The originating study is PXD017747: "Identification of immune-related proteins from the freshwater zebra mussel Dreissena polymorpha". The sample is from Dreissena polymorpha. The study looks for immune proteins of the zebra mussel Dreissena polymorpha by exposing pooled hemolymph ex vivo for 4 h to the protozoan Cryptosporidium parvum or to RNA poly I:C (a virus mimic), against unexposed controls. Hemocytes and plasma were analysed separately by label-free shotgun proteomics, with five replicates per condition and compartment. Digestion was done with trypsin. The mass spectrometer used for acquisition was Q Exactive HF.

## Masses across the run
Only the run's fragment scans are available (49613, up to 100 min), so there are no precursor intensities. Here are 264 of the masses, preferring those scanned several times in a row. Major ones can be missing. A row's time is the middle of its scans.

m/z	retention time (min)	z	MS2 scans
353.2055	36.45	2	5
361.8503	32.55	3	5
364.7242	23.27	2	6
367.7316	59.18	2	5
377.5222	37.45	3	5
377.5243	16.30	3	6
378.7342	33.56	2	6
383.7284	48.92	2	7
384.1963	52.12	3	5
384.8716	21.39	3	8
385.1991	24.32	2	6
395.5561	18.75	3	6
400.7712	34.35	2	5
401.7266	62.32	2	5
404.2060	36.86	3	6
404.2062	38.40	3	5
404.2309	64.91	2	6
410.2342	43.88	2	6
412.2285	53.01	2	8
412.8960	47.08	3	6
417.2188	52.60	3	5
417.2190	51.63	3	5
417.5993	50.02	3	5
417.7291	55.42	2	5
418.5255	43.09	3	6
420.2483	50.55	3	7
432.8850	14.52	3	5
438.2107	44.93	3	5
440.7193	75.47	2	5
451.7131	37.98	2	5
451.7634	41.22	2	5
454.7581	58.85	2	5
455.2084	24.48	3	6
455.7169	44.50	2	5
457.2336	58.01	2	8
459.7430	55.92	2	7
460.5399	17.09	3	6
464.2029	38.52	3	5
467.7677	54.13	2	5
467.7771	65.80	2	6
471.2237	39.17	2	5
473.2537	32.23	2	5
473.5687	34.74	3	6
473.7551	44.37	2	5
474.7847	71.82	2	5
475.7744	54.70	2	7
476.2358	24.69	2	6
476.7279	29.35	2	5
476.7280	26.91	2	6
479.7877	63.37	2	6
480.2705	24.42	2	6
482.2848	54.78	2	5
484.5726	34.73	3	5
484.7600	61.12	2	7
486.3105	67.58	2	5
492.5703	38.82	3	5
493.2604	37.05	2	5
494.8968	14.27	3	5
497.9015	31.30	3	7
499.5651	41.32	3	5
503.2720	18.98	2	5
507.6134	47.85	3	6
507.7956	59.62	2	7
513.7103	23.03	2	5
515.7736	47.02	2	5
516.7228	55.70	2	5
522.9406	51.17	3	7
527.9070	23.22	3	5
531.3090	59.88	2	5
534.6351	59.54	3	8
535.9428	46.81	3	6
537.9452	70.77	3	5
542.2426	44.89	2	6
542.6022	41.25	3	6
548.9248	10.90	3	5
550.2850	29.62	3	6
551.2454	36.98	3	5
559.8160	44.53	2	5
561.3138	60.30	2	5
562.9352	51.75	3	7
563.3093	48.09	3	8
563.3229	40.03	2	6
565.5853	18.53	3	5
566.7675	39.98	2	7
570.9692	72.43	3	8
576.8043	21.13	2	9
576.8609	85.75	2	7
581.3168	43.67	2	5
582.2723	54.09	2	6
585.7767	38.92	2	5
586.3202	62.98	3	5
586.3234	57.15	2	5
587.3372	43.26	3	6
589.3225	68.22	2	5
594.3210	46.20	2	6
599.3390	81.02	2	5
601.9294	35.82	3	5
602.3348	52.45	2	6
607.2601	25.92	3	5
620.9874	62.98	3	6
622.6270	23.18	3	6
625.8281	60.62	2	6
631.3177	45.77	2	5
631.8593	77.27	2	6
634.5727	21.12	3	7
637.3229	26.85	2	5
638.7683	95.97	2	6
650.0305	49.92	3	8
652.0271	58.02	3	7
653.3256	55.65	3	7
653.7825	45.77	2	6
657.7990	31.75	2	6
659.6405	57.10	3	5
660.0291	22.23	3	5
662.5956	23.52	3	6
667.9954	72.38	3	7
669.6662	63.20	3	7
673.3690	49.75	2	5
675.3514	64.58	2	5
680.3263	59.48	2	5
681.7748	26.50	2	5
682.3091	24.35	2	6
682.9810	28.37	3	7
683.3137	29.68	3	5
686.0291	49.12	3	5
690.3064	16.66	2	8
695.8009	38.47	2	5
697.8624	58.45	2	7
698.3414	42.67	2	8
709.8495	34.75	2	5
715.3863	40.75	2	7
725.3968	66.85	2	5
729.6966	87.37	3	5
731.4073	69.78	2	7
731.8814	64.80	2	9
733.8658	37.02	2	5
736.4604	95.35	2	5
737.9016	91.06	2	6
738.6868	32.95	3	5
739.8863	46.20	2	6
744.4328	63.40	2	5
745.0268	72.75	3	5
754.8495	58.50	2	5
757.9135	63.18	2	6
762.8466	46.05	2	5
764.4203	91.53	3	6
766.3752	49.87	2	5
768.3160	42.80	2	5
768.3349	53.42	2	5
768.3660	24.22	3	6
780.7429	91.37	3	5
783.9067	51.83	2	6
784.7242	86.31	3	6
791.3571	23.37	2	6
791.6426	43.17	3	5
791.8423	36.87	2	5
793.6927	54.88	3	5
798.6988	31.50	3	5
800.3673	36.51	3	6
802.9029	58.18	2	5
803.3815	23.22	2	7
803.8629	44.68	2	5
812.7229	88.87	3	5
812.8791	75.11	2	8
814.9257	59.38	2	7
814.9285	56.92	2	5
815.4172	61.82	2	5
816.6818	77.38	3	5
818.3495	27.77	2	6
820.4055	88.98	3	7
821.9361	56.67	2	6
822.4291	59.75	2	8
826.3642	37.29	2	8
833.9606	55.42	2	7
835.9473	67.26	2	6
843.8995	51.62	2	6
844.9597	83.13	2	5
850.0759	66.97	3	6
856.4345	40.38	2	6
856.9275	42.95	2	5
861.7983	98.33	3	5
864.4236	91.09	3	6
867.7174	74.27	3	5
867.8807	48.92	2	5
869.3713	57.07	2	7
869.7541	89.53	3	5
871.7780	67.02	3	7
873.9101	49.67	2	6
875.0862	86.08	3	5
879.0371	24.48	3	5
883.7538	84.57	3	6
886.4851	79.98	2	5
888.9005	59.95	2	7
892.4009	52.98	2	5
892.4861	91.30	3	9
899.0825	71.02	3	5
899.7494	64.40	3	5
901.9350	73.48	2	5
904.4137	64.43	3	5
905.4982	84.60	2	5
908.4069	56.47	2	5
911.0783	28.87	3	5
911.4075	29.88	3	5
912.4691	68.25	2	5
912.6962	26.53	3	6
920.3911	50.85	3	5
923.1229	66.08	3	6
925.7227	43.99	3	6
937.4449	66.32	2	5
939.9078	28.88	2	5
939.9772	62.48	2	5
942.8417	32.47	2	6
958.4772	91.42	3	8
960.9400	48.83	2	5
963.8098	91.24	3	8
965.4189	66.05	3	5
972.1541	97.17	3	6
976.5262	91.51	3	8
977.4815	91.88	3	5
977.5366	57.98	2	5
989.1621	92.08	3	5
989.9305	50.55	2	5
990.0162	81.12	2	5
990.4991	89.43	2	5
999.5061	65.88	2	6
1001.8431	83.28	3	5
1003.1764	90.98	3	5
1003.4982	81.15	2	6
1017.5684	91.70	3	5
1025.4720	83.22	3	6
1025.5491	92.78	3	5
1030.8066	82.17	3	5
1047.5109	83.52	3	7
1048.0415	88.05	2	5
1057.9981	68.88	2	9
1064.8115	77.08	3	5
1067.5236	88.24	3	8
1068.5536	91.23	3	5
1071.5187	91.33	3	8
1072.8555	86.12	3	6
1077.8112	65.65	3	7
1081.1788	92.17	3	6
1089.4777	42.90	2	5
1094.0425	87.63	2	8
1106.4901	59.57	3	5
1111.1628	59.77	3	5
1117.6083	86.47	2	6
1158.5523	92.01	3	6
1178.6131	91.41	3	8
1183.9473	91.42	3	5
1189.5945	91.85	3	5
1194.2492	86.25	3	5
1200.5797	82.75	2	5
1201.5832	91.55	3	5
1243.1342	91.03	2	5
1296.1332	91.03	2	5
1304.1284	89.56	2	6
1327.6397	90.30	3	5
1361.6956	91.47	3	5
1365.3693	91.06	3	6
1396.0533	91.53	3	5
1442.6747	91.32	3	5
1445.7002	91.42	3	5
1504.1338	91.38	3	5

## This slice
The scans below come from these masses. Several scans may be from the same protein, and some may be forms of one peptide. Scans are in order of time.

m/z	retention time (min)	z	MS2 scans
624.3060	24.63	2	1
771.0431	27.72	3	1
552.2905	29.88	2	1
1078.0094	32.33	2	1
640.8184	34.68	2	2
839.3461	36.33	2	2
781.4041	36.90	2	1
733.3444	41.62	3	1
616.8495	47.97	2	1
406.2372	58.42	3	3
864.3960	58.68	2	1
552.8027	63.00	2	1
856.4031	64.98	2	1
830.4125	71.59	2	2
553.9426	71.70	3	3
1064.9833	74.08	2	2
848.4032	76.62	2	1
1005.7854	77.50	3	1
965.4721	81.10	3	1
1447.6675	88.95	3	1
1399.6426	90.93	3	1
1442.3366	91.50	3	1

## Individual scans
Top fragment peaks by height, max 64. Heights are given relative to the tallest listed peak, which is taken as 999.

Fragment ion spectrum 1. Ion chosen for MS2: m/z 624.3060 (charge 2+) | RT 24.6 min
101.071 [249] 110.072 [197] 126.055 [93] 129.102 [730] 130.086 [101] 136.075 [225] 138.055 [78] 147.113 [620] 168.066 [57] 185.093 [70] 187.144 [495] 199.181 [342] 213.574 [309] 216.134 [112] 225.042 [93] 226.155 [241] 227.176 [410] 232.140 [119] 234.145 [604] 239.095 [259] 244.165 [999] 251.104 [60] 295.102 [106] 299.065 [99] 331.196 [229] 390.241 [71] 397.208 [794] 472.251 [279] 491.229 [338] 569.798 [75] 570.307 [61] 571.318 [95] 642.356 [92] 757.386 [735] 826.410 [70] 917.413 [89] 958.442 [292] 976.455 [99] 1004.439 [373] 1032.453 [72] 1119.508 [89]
Peak annotations:
147.113 y1 +K
244.165 y2 +P
331.196 y3 +S
491.229 y4 +C[Carbamidomethyl]
472.251 b4
571.318 b5 +V
642.356 b6 +A
757.386 b7 +N[Deamidated]
917.413 b8 +C[Carbamidomethyl]
1004.439 b9 +S
129.102 y1-H2O
130.086 y1-NH3
226.155 y2-H2O
976.455 a9
Sequences that fit:
1. RLSDVAN[Deamidated]C[Carbamidomethyl]SPK: 0.99

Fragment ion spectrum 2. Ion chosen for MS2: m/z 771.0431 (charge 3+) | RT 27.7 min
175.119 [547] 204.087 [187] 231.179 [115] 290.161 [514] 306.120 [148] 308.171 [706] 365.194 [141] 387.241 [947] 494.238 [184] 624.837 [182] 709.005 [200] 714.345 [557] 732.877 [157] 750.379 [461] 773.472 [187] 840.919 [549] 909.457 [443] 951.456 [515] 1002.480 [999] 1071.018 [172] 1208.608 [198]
Peak annotations:
175.119 y1 +R
773.472 y6
387.241 y6++
624.837 y11++
732.877 y13++ +SE
840.919 y15++ +SE
909.457 y16++ +H
1002.480 y18++ +GE
1071.018 y19++ +H
714.345 y19+++
308.171 b3 +GIH
365.194 b4 +G
494.238 b5 +E
290.161 b3-H2O
Sequences that fit:
1. GIHGEHSESEGGVFDLSNKRR: 0.90

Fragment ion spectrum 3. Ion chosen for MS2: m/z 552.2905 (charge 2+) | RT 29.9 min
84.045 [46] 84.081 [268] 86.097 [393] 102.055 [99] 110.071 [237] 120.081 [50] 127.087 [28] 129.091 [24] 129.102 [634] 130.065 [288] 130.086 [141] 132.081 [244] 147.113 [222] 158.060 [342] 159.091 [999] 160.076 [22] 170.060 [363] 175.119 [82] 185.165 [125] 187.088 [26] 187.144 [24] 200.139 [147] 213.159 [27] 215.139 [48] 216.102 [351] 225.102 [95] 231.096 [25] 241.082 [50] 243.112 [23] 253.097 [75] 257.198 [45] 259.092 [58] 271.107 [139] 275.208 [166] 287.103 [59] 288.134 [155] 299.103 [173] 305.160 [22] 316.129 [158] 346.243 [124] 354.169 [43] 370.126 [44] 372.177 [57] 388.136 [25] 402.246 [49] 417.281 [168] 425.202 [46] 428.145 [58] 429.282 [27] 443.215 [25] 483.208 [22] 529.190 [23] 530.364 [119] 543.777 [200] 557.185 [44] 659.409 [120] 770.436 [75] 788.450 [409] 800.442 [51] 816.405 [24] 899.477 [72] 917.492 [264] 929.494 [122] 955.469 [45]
Peak annotations:
147.113 y1 +K
275.208 y2 +K
346.243 y3 +A
417.281 y4 +A
530.364 y5 +L
659.409 y6 +E
788.450 y7 +E
917.492 y8 +E
316.129 b2 +WE
129.102 y1-H2O
130.086 y1-NH3
257.198 y2-H2O
770.436 y7-H2O
899.477 y8-H2O
288.134 a2
543.777 p-NH3++
200.139 int AK
231.096 int EE-CO
241.082 int EE-H2O
259.092 int EE
370.126 int EEE-H2O
372.177 int EEL
388.136 int EEE
443.215 int EELA
84.045 Imm-E-H2O
84.081 Imm-K-NH3
86.097 Imm-L/I
102.055 Imm-E
159.091 Imm-W
Sequences that fit:
1. WEEELAAKK: 0.99

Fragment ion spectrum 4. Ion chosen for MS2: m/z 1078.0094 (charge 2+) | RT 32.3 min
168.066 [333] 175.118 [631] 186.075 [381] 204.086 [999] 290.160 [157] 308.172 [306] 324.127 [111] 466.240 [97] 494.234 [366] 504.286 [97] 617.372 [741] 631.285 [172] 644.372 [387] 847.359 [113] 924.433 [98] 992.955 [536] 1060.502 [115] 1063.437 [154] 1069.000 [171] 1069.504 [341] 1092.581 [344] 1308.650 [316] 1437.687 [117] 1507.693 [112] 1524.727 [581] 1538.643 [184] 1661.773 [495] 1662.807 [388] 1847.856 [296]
Compared with scan 2, the neutral mass is about 156.10 Da lighter. The peaks in common include scan 2's b3, b5 and y1. Shifted by that mass, divided by the ion's charge: that scan's y6 to 617.372 (y5 here), y18++ to 924.433 (y17++ here), y19++ to 992.955 (y18++ here).
Peak annotations:
175.118 y1 +R
504.286 y4 +SNK
617.372 y5 +L
1092.581 y10
1308.650 y12 +SE
1437.687 y13 +E
1524.727 y14 +S
1661.773 y15 +H
1847.856 y17 +GE
924.433 y17++
992.955 y18++ +H
308.172 b3 +GIH
494.234 b5 +GE
631.285 b6 +H
847.359 b8 +SE
1063.437 b10 +SE
1538.643 b15
1507.693 y14-NH3
290.160 b3-H2O
466.240 a5
1069.000 p-H2O++
1069.504 p-NH3++
324.127 int HGE
Sequences that fit:
1. GIHGEHSESEGGVFDLSNKR: 0.99

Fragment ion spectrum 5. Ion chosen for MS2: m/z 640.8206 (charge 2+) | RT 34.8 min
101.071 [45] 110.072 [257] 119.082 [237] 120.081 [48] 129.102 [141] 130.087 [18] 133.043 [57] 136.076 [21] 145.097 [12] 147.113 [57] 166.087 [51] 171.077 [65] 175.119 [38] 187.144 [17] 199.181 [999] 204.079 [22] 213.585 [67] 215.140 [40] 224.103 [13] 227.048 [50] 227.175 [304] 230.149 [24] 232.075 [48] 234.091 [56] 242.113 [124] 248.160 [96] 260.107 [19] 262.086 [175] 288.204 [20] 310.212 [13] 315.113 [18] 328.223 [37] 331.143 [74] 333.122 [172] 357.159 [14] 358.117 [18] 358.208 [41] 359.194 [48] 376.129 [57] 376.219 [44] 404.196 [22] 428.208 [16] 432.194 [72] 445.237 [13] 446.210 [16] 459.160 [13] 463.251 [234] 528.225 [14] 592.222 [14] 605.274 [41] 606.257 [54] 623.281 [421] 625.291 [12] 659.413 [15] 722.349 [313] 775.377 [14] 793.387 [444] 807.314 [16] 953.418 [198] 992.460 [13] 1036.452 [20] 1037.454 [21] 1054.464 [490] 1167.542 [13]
Peak annotations:
147.113 y1 +K
248.160 y2 +T
376.219 y3 +Q
463.251 y4 +S
623.281 y5 +C[Carbamidomethyl]
722.349 y6 +V
793.387 y7 +A
953.418 y8 +C[Carbamidomethyl]
1054.464 y9 +T
1167.542 y10 +I
227.175 b2 +LI
328.223 b3 +T
129.102 y1-H2O
130.087 y1-NH3
230.149 y2-H2O
358.208 y3-H2O
359.194 y3-NH3
445.237 y4-H2O
605.274 y5-H2O
606.257 y5-NH3
775.377 y7-H2O
1036.452 y9-H2O
310.212 b3-H2O
199.181 a2
187.144 int IT-CO
204.079 int C[Carbamidomethyl]A-CO
215.140 int IT
232.075 int C[Carbamidomethyl]A
234.091 int TC[Carbamidomethyl]-CO
260.107 int VC[Carbamidomethyl]
262.086 int TC[Carbamidomethyl]
315.113 int TC[Carbamidomethyl]A-H2O
331.143 int C[Carbamidomethyl]AV
333.122 int TC[Carbamidomethyl]A
358.117 int C[Carbamidomethyl]SQ-H2O
376.129 int C[Carbamidomethyl]SQ
432.194 int TC[Carbamidomethyl]AV
446.210 int ITC[Carbamidomethyl]A
101.071 Imm-Q
133.043 Imm-C(cam)
1037.454 y9-H2O isotope
Sequences that fit:
1. LITC[Carbamidomethyl]AVC[Carbamidomethyl]SQTK: 0.99

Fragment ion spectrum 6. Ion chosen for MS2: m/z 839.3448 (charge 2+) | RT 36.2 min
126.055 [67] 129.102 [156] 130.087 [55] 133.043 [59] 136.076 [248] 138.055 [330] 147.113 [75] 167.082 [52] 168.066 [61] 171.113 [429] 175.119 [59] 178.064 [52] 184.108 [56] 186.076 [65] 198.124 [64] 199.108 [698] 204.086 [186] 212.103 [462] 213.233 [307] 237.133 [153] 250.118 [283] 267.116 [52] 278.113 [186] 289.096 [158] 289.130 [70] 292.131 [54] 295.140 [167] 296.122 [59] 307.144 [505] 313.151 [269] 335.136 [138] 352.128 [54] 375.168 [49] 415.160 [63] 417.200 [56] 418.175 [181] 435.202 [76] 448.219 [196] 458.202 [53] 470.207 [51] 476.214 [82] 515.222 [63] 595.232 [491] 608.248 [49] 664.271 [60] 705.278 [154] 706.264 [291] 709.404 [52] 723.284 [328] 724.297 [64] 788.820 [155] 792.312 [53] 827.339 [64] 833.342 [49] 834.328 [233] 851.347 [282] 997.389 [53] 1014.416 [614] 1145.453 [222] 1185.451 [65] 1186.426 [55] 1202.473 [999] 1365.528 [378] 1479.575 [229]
Peak annotations:
147.113 y1 +K
307.144 y2 +C[Carbamidomethyl]
435.202 y3 +Q
595.232 y4 +C[Carbamidomethyl]
723.284 y5 +Q
851.347 y6 +Q
1014.416 y7 +Y
1145.453 y8 +M
1202.473 y9 +G
1365.528 y10 +Y
1479.575 y11 +N
788.820 y12++ +P
199.108 b2 +TP
313.151 b3 +N
476.214 b4 +Y
664.271 b6 +GM
827.339 b7 +Y
129.102 y1-H2O
130.087 y1-NH3
289.130 y2-H2O
418.175 y3-NH3
706.264 y5-NH3
834.328 y6-NH3
997.389 y7-NH3
1185.451 y9-NH3
295.140 b3-H2O
296.122 b3-NH3
458.202 b4-H2O
515.222 b5-H2O
171.113 a2
448.219 a4
184.108 int PN-CO
212.103 int PN
250.118 int NY-CO
278.113 int NY
289.096 int QC[Carbamidomethyl]
292.131 int YQ
335.136 int NYG
375.168 int PNY
133.043 Imm-C(cam)
136.076 Imm-Y
Sequences that fit:
1. TPNYGMYQQC[Carbamidomethyl]QC[Carbamidomethyl]K: 0.99

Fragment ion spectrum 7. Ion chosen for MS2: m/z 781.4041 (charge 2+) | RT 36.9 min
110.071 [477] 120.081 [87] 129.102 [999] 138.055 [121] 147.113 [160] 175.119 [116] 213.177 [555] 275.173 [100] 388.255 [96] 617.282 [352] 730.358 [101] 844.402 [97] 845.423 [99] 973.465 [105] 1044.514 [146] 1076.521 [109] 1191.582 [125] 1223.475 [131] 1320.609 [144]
Peak annotations: none
Sequences that fit: unassigned

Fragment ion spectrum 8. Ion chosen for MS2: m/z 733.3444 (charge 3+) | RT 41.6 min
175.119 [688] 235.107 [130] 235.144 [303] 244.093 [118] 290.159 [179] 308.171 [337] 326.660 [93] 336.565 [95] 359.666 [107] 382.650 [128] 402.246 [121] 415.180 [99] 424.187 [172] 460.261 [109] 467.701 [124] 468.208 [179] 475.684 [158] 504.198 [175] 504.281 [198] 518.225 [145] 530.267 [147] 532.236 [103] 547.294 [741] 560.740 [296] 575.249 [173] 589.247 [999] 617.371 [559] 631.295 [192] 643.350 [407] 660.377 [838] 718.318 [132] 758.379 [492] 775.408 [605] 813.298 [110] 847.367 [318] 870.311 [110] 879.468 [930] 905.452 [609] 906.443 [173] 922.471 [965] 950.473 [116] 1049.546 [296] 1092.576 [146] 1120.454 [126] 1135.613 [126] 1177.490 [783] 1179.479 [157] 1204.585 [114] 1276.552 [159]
Compared with scan 4, this peptide measures about 43.01 Da heavier. The peaks in common include that scan's b3, b6, b8 and y1. Shifted by that mass: scan 4's y4 to 547.294, y5 to 660.377.
Peak annotations:
175.119 y1 +R
460.261 y3 +NK[Carbamyl]
547.294 y4 +S
660.377 y5 +L
775.408 y6 +D
922.471 y7 +F
308.171 b3 +GIH
631.295 b6 +GEH
718.318 b7 +S
359.666 b7++
847.367 b8 +E
424.187 b8++
467.701 b9++ +S
1120.454 b11 +EG
560.740 b11++
1177.490 b12 +G
589.247 b12++
1276.552 b13 +V
530.267 y4-NH3
643.350 y5-NH3
758.379 y6-NH3
905.452 y7-NH3
290.159 b3-H2O
415.180 b8-H2O++
244.093 int EGG
Sequences that fit:
1. GIHGEHSESEGGVFDLSNK[Carbamyl]R: 0.90

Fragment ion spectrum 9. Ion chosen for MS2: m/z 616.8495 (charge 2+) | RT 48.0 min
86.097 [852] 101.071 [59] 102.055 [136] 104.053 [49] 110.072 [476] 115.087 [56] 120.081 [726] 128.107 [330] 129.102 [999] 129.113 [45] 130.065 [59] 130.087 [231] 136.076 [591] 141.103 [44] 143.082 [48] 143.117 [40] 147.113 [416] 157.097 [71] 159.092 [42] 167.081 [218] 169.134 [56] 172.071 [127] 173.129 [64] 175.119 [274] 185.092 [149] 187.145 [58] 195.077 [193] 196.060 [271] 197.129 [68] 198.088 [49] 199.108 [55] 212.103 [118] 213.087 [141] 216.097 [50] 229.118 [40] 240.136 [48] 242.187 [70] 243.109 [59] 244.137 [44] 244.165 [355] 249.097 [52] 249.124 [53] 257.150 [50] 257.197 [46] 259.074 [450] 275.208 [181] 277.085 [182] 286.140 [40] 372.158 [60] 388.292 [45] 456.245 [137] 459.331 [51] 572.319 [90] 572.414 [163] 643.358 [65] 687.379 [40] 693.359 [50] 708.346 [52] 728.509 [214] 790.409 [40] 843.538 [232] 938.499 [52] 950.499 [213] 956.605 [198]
Peak annotations:
147.113 y1 +K
275.208 y2 +K
388.292 y3 +I
459.331 y4 +A
572.414 y5 +L
728.509 y7 +GV
843.538 y8 +D
956.605 y9 +L
277.085 b2 +EM[Oxidation]
129.102 y1-H2O
130.087 y1-NH3
257.197 y2-H2O
213.087 b2-CH4SO
259.074 b2-H2O
372.158 b3-H2O
102.055 a1
286.140 int LDG
86.097 Imm-L/I
104.053 Imm-M
Sequences that fit:
1. EM[Oxidation]LDGVLAIKK: 0.99

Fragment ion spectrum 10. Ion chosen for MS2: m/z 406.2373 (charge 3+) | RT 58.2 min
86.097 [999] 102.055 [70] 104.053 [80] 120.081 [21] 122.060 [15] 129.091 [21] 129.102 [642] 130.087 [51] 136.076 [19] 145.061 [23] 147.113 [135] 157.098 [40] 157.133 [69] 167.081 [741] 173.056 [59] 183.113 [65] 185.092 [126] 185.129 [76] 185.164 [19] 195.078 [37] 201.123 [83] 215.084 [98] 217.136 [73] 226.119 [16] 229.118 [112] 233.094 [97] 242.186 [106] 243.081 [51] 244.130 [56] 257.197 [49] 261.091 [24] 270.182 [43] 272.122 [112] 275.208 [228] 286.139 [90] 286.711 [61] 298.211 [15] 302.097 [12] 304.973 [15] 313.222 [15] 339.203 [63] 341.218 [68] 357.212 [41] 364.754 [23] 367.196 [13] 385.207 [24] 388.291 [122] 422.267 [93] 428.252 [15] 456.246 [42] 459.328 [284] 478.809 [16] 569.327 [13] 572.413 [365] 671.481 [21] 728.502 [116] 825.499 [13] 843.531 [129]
Compared with scan 9, the neutral mass is about 15.99 Da lighter. Recurring here: that scan's y1, y2, y3, y4, y5, y7 and y8. Shifted by that mass: scan 9's b2 to 261.091.
Peak annotations:
147.113 y1 +K
275.208 y2 +K
388.291 y3 +I
459.328 y4 +A
572.413 y5 +L
286.711 y5++
671.481 y6 +V
728.502 y7 +G
364.754 y7++
843.531 y8 +D
422.267 y8++
478.809 y9++ +L
261.091 b2 +EM
129.102 y1-H2O
130.087 y1-NH3
257.197 y2-H2O
243.081 b2-H2O
102.055 a1
233.094 a2
145.061 int DG-CO
157.098 int GV
157.133 int LA-CO
173.056 int DG
185.129 int LA
201.123 int LD-CO
229.118 int LD
242.186 int IK
270.182 int GVL
272.122 int DGV
286.139 int LDG
298.211 int LAI
313.222 int AIK
341.218 int GVLA
385.207 int LDGV
86.097 Imm-L/I
104.053 Imm-M
Sequences that fit:
1. EMLDGVLAIKK: 0.99

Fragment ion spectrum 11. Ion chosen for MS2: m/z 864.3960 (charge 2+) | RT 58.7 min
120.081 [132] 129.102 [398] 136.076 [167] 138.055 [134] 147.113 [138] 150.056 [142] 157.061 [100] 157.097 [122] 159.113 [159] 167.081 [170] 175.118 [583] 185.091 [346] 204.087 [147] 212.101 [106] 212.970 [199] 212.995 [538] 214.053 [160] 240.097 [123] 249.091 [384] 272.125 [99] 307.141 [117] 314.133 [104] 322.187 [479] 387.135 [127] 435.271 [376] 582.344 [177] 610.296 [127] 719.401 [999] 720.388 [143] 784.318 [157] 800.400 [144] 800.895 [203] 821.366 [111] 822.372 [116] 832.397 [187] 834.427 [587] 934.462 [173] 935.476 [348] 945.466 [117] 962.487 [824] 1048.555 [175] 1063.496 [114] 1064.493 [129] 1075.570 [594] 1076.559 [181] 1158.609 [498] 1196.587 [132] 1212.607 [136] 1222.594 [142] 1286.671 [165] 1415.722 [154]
Peak annotations:
175.118 y1 +R
322.187 y2 +F
435.271 y3 +L
582.344 y4 +F
719.401 y5 +H
834.427 y6 +D
962.487 y7 +Q
1075.570 y8 +I
1222.594 y9 +M[Oxidation]
249.091 b2 +TM[Oxidation]
945.466 y7-NH3
1158.609 y9-CH4SO
1286.671 y10-CH4SO
185.091 b2-CH4SO
314.133 b3-CH4SO
832.397 p-CH4SO++
120.081 Imm-F
Sequences that fit:
1. TM[Oxidation]EQM[Oxidation]IQDHFLFR: 0.99

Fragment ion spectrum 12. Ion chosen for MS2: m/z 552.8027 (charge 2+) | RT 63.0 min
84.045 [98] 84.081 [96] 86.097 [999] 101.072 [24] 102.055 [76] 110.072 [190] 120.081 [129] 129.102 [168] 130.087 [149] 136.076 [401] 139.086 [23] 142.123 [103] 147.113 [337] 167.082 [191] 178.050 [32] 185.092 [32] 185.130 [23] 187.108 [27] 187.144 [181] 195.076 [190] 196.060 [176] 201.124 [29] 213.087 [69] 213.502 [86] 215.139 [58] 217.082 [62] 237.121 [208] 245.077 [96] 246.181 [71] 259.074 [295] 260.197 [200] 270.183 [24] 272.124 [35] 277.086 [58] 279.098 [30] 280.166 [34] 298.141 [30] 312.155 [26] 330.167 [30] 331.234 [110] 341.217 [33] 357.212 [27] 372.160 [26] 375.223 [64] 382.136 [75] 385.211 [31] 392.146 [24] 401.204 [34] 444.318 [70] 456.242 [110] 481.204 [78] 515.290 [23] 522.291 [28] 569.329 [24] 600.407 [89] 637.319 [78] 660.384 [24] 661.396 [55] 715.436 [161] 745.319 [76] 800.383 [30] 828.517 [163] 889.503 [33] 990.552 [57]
Against scan 9, this peptide measures about 128.09 Da lighter. The peaks in common include that scan's b2 and y1. Shifted by that mass: that scan's y3 to 260.197 (y2 here), y4 to 331.234 (y3 here), y5 to 444.318 (y4 here), y7 to 600.407 (y6 here), y8 to 715.436 (y7 here).
Peak annotations:
147.113 y1 +K
260.197 y2 +I
331.234 y3 +A
444.318 y4 +L
600.407 y6 +GV
715.436 y7 +D
828.517 y8 +L
277.086 b2 +EM[Oxidation]
129.102 y1-H2O
130.087 y1-NH3
213.087 b2-CH4SO
259.074 b2-H2O
372.160 b3-H2O
102.055 a1
185.130 int LA
270.183 int GVL
272.124 int DGV
341.217 int GVLA
385.211 int LDGV
84.045 Imm-E-H2O
84.081 Imm-K-NH3
86.097 Imm-L/I
Sequences that fit:
1. EM[Oxidation]LDGVLAIK: 0.99
Probable second peptide in the scan: TYVHEDIYDEFVK/3 at m/z 553.26, with y2 246.181, y4 522.291, y5 637.319, b6 745.319, y6 800.383

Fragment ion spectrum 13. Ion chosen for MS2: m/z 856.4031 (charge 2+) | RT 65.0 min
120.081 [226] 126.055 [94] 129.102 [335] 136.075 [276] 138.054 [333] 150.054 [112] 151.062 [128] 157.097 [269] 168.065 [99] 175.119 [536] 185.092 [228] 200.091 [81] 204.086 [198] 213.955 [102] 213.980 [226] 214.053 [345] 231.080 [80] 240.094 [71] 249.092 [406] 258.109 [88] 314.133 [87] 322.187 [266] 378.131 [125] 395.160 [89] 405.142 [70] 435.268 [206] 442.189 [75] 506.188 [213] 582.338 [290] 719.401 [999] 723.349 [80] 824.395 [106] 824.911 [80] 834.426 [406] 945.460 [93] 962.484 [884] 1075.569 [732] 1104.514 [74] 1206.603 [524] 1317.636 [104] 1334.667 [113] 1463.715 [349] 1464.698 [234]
Against scan 11, the neutral mass is about 15.99 Da lighter. Shared peaks include that scan's y1, y2, y3, y4, y5, y6, y7 and y8. Moved by the same mass: that scan's y9 to 1206.603.
Peak annotations:
175.119 y1 +R
322.187 y2 +F
435.268 y3 +L
582.338 y4 +F
719.401 y5 +H
834.426 y6 +D
962.484 y7 +Q
1075.569 y8 +I
1206.603 y9 +M
1334.667 y10 +Q
1463.715 y11 +E
249.092 b2 +TM[Oxidation]
378.131 b3 +E
506.188 b4 +Q
945.460 y7-NH3
1317.636 y10-NH3
723.349 y11-H2O++
185.092 b2-CH4SO
231.080 b2-H2O
314.133 b3-CH4SO
824.395 p-CH4SO++
258.109 int EQ
405.142 int M[Oxidation]EQ
120.081 Imm-F
Sequences that fit:
1. TM[Oxidation]EQMIQDHFLFR: 0.99

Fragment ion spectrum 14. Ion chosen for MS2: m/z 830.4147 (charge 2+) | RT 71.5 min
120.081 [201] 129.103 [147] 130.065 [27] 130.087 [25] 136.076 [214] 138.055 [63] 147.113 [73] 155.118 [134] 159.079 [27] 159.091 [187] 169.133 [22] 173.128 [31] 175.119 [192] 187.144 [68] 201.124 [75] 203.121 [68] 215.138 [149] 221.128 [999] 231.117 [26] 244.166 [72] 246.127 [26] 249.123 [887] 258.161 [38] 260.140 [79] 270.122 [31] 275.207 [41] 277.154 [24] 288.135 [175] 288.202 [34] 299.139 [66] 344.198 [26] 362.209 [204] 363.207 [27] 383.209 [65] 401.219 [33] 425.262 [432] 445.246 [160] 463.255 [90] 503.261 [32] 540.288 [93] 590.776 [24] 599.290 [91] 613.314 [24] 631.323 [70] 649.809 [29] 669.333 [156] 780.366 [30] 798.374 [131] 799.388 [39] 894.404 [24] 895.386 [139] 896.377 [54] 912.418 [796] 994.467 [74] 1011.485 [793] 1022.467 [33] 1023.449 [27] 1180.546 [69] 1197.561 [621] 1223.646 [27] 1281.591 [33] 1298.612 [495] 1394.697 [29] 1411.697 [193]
Peak annotations:
175.119 y1 +R
288.202 y2 +L
425.262 y3 +H
540.288 y4 +D
669.333 y5 +E
798.374 y6 +E
912.418 y7 +N
1011.485 y8 +V
1197.561 y9 +W
599.290 y9++
1298.612 y10 +T
649.809 y10++
1411.697 y11 +L
249.123 b2 +TF
362.209 b3 +L
463.255 b4 +T
780.366 y6-H2O
894.404 y7-H2O
895.386 y7-NH3
994.467 y8-NH3
1180.546 y9-NH3
590.776 y9-NH3++
1281.591 y10-NH3
344.198 b3-H2O
445.246 b4-H2O
631.323 b5-H2O
221.128 a2
187.144 int LT-CO
215.138 int LT
260.140 int TW-CO
270.122 int TW-H2O
288.135 int TW
383.209 int LTW-H2O
401.219 int LTW
120.081 Imm-F
159.091 Imm-W
Sequences that fit:
1. TFLTWVNEEDHLR: 0.90

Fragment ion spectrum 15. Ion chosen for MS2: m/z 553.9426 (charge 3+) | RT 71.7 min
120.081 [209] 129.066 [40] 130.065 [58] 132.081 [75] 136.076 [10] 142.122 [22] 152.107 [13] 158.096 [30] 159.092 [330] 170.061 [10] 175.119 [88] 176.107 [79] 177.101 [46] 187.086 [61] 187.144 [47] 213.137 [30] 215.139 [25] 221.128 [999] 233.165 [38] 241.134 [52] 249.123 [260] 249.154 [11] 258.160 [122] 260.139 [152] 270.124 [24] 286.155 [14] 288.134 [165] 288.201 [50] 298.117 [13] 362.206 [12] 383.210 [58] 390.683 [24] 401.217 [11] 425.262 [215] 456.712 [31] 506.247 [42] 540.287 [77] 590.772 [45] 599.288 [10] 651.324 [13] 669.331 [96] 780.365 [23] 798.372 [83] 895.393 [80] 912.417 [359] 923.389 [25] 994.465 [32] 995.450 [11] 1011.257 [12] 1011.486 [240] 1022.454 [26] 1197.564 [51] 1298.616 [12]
Same neutral mass as scan 14, in a different charge state and at about the same time. Recurring here: scan 14's y4, y5, y6, y7, y8, y9, y9++ and y10.
Peak annotations:
175.119 y1 +R
288.201 y2 +L
425.262 y3 +H
213.137 y3++
540.287 y4 +D
669.331 y5 +E
798.372 y6 +E
912.417 y7 +N
456.712 y7++
1011.486 y8 +V
506.247 y8++
1197.564 y9 +W
599.288 y9++
1298.616 y10 +T
249.123 b2 +TF
362.206 b3 +L
651.324 y5-H2O
780.365 y6-H2O
390.683 y6-H2O++
895.393 y7-NH3
994.465 y8-NH3
590.772 y9-NH3++
221.128 a2
187.144 int LT-CO
215.139 int LT
258.160 int WV-CO
260.139 int TW-CO
270.124 int TW-H2O
286.155 int WV
288.134 int TW
383.210 int LTW-H2O
401.217 int LTW
120.081 Imm-F
159.092 Imm-W
Sequences that fit:
1. TFLTWVNEEDHLR: 0.99

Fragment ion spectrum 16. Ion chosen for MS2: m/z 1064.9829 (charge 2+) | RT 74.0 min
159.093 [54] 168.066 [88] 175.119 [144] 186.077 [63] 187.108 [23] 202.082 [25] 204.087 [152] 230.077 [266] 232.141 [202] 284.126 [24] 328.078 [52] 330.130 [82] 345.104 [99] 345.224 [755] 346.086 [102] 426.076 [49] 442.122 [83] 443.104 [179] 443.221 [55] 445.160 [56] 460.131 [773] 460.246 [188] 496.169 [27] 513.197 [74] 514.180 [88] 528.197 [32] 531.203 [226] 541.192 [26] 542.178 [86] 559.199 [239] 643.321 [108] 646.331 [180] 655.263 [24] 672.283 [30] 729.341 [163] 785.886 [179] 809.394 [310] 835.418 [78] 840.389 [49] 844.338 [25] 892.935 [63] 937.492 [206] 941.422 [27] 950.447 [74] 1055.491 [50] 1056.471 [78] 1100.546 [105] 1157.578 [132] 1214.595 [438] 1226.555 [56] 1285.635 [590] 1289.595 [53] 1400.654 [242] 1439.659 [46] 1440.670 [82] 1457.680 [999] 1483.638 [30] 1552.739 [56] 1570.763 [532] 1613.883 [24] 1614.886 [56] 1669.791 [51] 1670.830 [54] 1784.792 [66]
Peak annotations:
175.119 y1 +R
232.141 y2 +G
345.224 y3 +I
646.331 y5 +WD
809.394 y6 +Y
937.492 y7 +K
1100.546 y8 +Y
1157.578 y9 +G
1214.595 y10 +G
1285.635 y11 +A
643.321 y11++
1400.654 y12 +D
1457.680 y13 +G
729.341 y13++
1570.763 y14 +L
785.886 y14++
835.418 y15++ +V
892.935 y16++ +D
950.447 y17++ +D
230.077 b2 +ND
345.104 b3 +D
460.131 b4 +D
559.199 b5 +V
672.283 b6 +L
844.338 b8 +GD
1483.638 b14
443.221 y4-NH3
1439.659 y13-H2O
328.078 b3-NH3
442.122 b4-H2O
443.104 b4-NH3
541.192 b5-H2O
542.178 b5-NH3
655.263 b6-NH3
202.082 a2
531.203 a5
1056.471 p-NH3++
330.130 int DDV
346.086 int DDD
159.093 Imm-W
Sequences that fit:
1. NDDDVLGDAGGYKYWDIGR: 0.99

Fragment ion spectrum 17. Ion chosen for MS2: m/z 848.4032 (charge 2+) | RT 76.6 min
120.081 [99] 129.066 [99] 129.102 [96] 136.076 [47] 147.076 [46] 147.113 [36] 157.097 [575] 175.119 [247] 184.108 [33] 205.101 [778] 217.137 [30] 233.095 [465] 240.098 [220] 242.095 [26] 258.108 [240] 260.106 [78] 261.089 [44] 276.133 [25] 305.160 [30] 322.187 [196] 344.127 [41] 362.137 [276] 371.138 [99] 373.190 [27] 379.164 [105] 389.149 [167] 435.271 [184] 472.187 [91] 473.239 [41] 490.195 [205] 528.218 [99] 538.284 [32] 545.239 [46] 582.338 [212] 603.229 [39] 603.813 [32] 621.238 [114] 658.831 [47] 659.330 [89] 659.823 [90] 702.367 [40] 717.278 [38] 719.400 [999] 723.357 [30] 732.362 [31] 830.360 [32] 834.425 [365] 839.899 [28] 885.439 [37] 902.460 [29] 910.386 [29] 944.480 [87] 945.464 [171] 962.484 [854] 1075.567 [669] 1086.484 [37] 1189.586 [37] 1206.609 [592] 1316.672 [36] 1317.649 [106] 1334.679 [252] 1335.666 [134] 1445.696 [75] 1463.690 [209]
Against scan 13, this peptide measures about 16.00 Da lighter. The peaks in common include scan 13's y4, y5, y6, y7, y8, y9, y10 and y11. Shifted by that mass: that scan's b2 to 233.095, b3 to 362.137, b4 to 490.195.
Peak annotations:
175.119 y1 +R
322.187 y2 +F
435.271 y3 +L
582.338 y4 +F
719.400 y5 +H
834.425 y6 +D
962.484 y7 +Q
1075.567 y8 +I
538.284 y8++
1206.609 y9 +M
603.813 y9++
1334.679 y10 +Q
1463.690 y11 +E
732.362 y11++
233.095 b2 +TM
362.137 b3 +E
490.195 b4 +Q
621.238 b5 +M
305.160 y2-NH3
702.367 y5-NH3
944.480 y7-H2O
945.464 y7-NH3
473.239 y7-NH3++
1189.586 y9-NH3
1316.672 y10-H2O
1317.649 y10-NH3
658.831 y10-H2O++
659.330 y10-NH3++
1445.696 y11-H2O
723.357 y11-H2O++
344.127 b3-H2O
472.187 b4-H2O
603.229 b5-H2O
205.101 a2
839.899 p-NH3++
240.098 int EQ-H2O
258.108 int EQ
260.106 int QM
261.089 int ME
371.138 int MEQ-H2O
373.190 int QMI
389.149 int MEQ
528.218 int QDHF
120.081 Imm-F
Sequences that fit:
1. TMEQMIQDHFLFR: 0.99

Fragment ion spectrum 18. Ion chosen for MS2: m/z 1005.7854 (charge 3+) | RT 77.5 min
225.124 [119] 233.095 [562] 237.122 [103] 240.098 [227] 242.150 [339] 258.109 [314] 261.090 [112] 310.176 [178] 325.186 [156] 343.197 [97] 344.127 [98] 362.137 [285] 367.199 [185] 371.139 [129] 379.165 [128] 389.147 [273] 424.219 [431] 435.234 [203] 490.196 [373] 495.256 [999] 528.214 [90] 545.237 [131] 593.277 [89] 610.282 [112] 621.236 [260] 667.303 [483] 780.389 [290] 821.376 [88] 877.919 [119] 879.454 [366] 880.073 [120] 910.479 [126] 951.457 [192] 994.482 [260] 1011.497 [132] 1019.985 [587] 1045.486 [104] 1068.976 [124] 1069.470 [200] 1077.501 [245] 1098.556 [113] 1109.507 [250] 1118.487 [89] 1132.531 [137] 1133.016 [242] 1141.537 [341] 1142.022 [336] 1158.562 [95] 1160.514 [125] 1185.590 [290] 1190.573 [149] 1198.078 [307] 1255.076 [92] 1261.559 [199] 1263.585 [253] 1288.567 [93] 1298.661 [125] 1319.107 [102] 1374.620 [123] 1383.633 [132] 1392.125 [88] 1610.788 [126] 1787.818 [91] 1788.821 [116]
Compared with scan 17, the neutral mass is about 1319.54 Da heavier. Shared peaks include scan 17's b2, b3, b4 and b5. Moved by the same mass, divided by the ion's charge: that scan's y8++ to 1198.078 (y21++ here), y9++ to 1263.585 (y22++ here), y11++ to 1392.125 (y24++ here).
Peak annotations:
310.176 y2 +YK
367.199 y3 +G
424.219 y4 +G
495.256 y5 +A
610.282 y6 +D
667.303 y7 +G
780.389 y8 +L
879.454 y9 +V
994.482 y10 +D
1109.507 y11 +D
821.376 y15++
877.919 y16++ +L
951.457 y17++ +F
1019.985 y18++ +H
1077.501 y19++ +D
1141.537 y20++ +Q
1198.078 y21++ +I
1263.585 y22++ +M
1392.125 y24++ +EQ
233.095 b2 +TM
362.137 b3 +E
490.196 b4 +Q
621.236 b5 +M
1374.620 b11
1118.487 b18++
1132.531 y20-H2O++
1133.016 y20-NH3++
1255.076 y22-NH3++
1319.107 y23-NH3++
1383.633 y24-NH3++
344.127 b3-H2O
240.098 int EQ-H2O
242.150 int IQ
258.109 int EQ
261.090 int ME
371.139 int MEQ-H2O
389.147 int MEQ
Sequences that fit:
1. TMEQMIQDHFLFRNDDDVLGDAGGYK: 0.90

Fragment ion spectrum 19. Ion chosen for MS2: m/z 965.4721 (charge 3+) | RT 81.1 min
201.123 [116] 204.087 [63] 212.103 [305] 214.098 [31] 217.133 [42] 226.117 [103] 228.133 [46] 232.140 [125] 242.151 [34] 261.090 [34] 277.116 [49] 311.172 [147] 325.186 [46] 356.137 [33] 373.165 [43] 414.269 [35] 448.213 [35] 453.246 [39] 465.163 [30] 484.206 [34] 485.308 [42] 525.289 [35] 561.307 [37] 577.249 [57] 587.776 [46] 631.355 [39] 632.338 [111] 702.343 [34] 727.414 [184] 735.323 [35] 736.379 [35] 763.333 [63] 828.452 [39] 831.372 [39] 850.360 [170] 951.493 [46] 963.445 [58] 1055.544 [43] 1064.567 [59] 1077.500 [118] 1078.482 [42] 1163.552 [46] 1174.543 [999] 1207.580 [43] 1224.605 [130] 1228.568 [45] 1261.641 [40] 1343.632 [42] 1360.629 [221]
Peak annotations:
577.249 y4
763.333 y5 +W
850.360 y6 +S
963.445 y7 +L
1077.500 y8 +N
1174.543 y9 +P
587.776 y9++
1360.629 y10 +W
951.493 b8
1064.567 b9 +L
1224.605 b10 +C[Carbamidomethyl]
1207.580 b10-NH3
201.123 int LS
212.103 int PN
228.133 int NL
311.172 int PNV
325.186 int PNL
Sequences that fit:
1. SKIFM[Oxidation]ITNLC[Carbamidomethyl]PNVWPNLSWC[Carbamidomethyl]NQR: 0.90

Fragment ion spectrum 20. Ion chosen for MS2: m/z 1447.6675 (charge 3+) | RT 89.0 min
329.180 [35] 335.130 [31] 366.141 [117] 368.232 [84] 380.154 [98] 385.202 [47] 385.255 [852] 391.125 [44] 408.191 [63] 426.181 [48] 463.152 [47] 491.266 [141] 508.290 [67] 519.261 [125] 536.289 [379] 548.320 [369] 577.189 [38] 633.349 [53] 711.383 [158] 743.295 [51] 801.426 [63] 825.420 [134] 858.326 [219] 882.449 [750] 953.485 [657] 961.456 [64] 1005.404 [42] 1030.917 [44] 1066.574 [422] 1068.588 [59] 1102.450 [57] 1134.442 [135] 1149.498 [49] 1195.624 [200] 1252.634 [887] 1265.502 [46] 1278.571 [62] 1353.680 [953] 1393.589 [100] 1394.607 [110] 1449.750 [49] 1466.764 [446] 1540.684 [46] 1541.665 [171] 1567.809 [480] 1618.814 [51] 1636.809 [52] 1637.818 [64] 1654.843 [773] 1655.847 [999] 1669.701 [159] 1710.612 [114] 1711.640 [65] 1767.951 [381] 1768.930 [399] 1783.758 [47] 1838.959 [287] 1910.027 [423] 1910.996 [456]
Peak annotations:
385.255 y3 +PLR
548.320 y4 +Y
711.383 y5 +Y
825.420 y6 +N
882.449 y7 +G
953.485 y8 +A
1066.574 y9 +L
1195.624 y10 +E
1252.634 y11 +G
1353.680 y12 +T
1466.764 y13 +L
1567.809 y14 +T
1654.843 y15 +S
1767.951 y16 +L
1838.959 y17 +A
1910.027 y18 +A
536.289 b4
633.349 b5 +P
801.426 b7 +PA
961.456 b8 +C[Carbamidomethyl]
1278.571 b11 +TSE
1393.589 b12 +D
1540.684 b13 +F
1669.701 b14 +E
1783.758 b15 +N
368.232 y3-NH3
1449.750 y13-NH3
1636.809 y15-H2O
1637.818 y15-NH3
519.261 b4-NH3
508.290 a4
329.180 int SVAA
408.191 int YPF
426.181 int PPAC[Carbamidomethyl]
463.152 int M[Oxidation]EAD
1655.847 y15 isotope
Sequences that fit:
1. KYPFPPAC[Carbamidomethyl]TSEDFENM[Oxidation]EADSVAALSTLTGELAGNYYPLR: 0.99

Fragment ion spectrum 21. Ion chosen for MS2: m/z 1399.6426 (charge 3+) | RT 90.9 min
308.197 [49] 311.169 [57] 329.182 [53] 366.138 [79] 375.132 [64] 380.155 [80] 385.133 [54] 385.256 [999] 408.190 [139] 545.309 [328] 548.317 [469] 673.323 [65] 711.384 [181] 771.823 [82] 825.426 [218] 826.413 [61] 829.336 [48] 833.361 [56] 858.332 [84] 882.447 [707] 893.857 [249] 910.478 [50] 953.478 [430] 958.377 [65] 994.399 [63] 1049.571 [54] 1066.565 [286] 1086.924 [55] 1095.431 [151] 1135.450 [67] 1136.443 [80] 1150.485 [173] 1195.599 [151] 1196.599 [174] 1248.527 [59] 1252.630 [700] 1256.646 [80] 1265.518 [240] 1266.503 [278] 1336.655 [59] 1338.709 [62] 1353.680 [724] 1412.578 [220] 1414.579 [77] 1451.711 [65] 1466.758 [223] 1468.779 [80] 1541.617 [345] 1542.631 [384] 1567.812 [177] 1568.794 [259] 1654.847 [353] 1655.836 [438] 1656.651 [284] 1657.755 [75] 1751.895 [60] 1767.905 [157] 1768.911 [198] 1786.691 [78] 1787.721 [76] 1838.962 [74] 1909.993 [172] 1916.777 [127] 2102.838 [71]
Compared with scan 20, the neutral mass is about 144.07 Da lighter. The peaks in common include that scan's y10, y11, y12, y13, y14, y15, y17 and y18.
Peak annotations:
385.256 y3 +PLR
548.317 y4 +Y
711.384 y5 +Y
825.426 y6 +N
882.447 y7 +G
953.478 y8 +A
1066.565 y9 +L
1195.599 y10 +E
1252.630 y11 +G
1353.680 y12 +T
1466.758 y13 +L
1567.812 y14 +T
1654.847 y15 +S
1767.905 y16 +L
1838.962 y17 +A
1909.993 y18 +A
408.190 b3 +YPF
673.323 b6 +PPA
833.361 b7 +C[Carbamidomethyl]
1150.485 b10 +TSE
1265.518 b11 +D
1412.578 b12 +F
1541.617 b13 +E
1786.691 b15 +NM
1336.655 y12-NH3
329.182 int SVAA
375.132 int ENM
1196.599 y10 isotope
1542.631 b13 isotope
1655.836 y15 isotope
1768.911 y16 isotope
Sequences that fit:
1. YPFPPAC[Carbamidomethyl]TSEDFENMEADSVAALSTLTGELAGNYYPLR: 0.99

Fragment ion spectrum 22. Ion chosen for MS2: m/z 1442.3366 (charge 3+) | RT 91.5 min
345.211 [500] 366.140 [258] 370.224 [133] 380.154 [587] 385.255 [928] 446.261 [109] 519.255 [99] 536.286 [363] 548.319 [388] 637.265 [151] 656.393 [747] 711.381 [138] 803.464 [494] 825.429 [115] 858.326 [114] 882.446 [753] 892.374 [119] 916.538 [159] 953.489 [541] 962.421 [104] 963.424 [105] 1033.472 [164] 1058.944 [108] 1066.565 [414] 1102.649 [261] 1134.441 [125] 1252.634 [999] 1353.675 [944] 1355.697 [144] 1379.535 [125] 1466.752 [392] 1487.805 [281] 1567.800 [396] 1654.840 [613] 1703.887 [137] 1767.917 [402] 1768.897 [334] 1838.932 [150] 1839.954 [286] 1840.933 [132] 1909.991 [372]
Relative to scan 20, this peptide measures about 15.99 Da lighter. The peaks in common include scan 20's y11, y12, y13, y14, y15, y16, y17 and y18.
Peak annotations:
385.255 y3 +PLR
548.319 y4 +Y
711.381 y5 +Y
825.429 y6 +N
882.446 y7 +G
953.489 y8 +A
1066.565 y9 +L
1252.634 y11 +GE
1353.675 y12 +T
1466.752 y13 +L
1567.800 y14 +T
1654.840 y15 +S
1767.917 y16 +L
1838.932 y17 +A
1909.991 y18 +A
536.286 b4
892.374 b15++
519.255 b4-NH3
Sequences that fit:
1. KYPFPPAC[Carbamidomethyl]TSEDFENMEADSVAALSTLTGELAGNYYPLR: 0.90

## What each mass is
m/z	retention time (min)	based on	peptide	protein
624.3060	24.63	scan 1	RLSDVAN[Deamidated]C[Carbamidomethyl]SPK	Uncharacterized protein (A0A9D4E3Y1)
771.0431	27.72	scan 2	GIHGEHSESEGGVFDLSNKRR	Arginine kinase (A0A9D4I1A3)
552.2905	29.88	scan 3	WEEELAAKK	Arginine kinase (A0A9D4I1A3)
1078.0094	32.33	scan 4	GIHGEHSESEGGVFDLSNKR	Arginine kinase (A0A9D4I1A3)
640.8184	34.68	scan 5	LITC[Carbamidomethyl]AVC[Carbamidomethyl]SQTK	Short-chain collagen C4-like (A0A9D4M7T8)
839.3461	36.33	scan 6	TPNYGMYQQC[Carbamidomethyl]QC[Carbamidomethyl]K	Cellulase (A0A9D4HNF6)
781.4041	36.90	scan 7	unknown	-
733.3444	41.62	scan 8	GIHGEHSESEGGVFDLSNK[Carbamyl]R	Arginine kinase (A0A9D4I1A3)
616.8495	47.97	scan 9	EM[Oxidation]LDGVLAIKK	Arginine kinase (A0A9D4I1A3)
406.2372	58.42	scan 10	EMLDGVLAIKK	Arginine kinase (A0A9D4I1A3)
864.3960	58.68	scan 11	TM[Oxidation]EQM[Oxidation]IQDHFLFR	Arginine kinase (A0A9D4I1A3)
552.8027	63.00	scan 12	EM[Oxidation]LDGVLAIK	Arginine kinase (A0A9D4I1A3)
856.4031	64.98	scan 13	TM[Oxidation]EQMIQDHFLFR	Arginine kinase (A0A9D4I1A3)
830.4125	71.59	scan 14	TFLTWVNEEDHLR	Arginine kinase (A0A9D4I1A3)
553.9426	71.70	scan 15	TFLTWVNEEDHLR	Arginine kinase (A0A9D4I1A3)
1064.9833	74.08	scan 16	NDDDVLGDAGGYKYWDIGR	Arginine kinase (A0A9D4I1A3)
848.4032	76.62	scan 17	TMEQMIQDHFLFR	Arginine kinase (A0A9D4I1A3)
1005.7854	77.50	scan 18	TMEQMIQDHFLFRNDDDVLGDAGGYK	Arginine kinase (A0A9D4I1A3)
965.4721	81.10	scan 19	SKIFM[Oxidation]ITNLC[Carbamidomethyl]PNVWPNLSWC[Carbamidomethyl]NQR	Cellulase (A0A9D4HNF6)
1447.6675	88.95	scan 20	KYPFPPAC[Carbamidomethyl]TSEDFENM[Oxidation]EADSVAALSTLTGELAGNYYPLR	Arginine kinase (A0A9D4I1A3)
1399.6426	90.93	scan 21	YPFPPAC[Carbamidomethyl]TSEDFENMEADSVAALSTLTGELAGNYYPLR	Arginine kinase (A0A9D4I1A3)
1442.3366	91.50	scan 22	KYPFPPAC[Carbamidomethyl]TSEDFENMEADSVAALSTLTGELAGNYYPLR	Arginine kinase (A0A9D4I1A3)

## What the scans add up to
- Scans 2, 3, 4, 8, 9, 10, 11, 12, 13, 14, 15, 16, 17, 18, 20, 21 and 22: 11 peptides of Arginine kinase (DPMN_045310, A0A9D4I1A3). These scans cover residues 539-577, 583-614, 623-635, 715-735 and 746-765 of its 765 residues.
- Scans 6 and 19: 2 peptides of Cellulase (DPMN_050895, A0A9D4HNF6). These scans cover residues 113-135 and 185-197 of its 206 residues.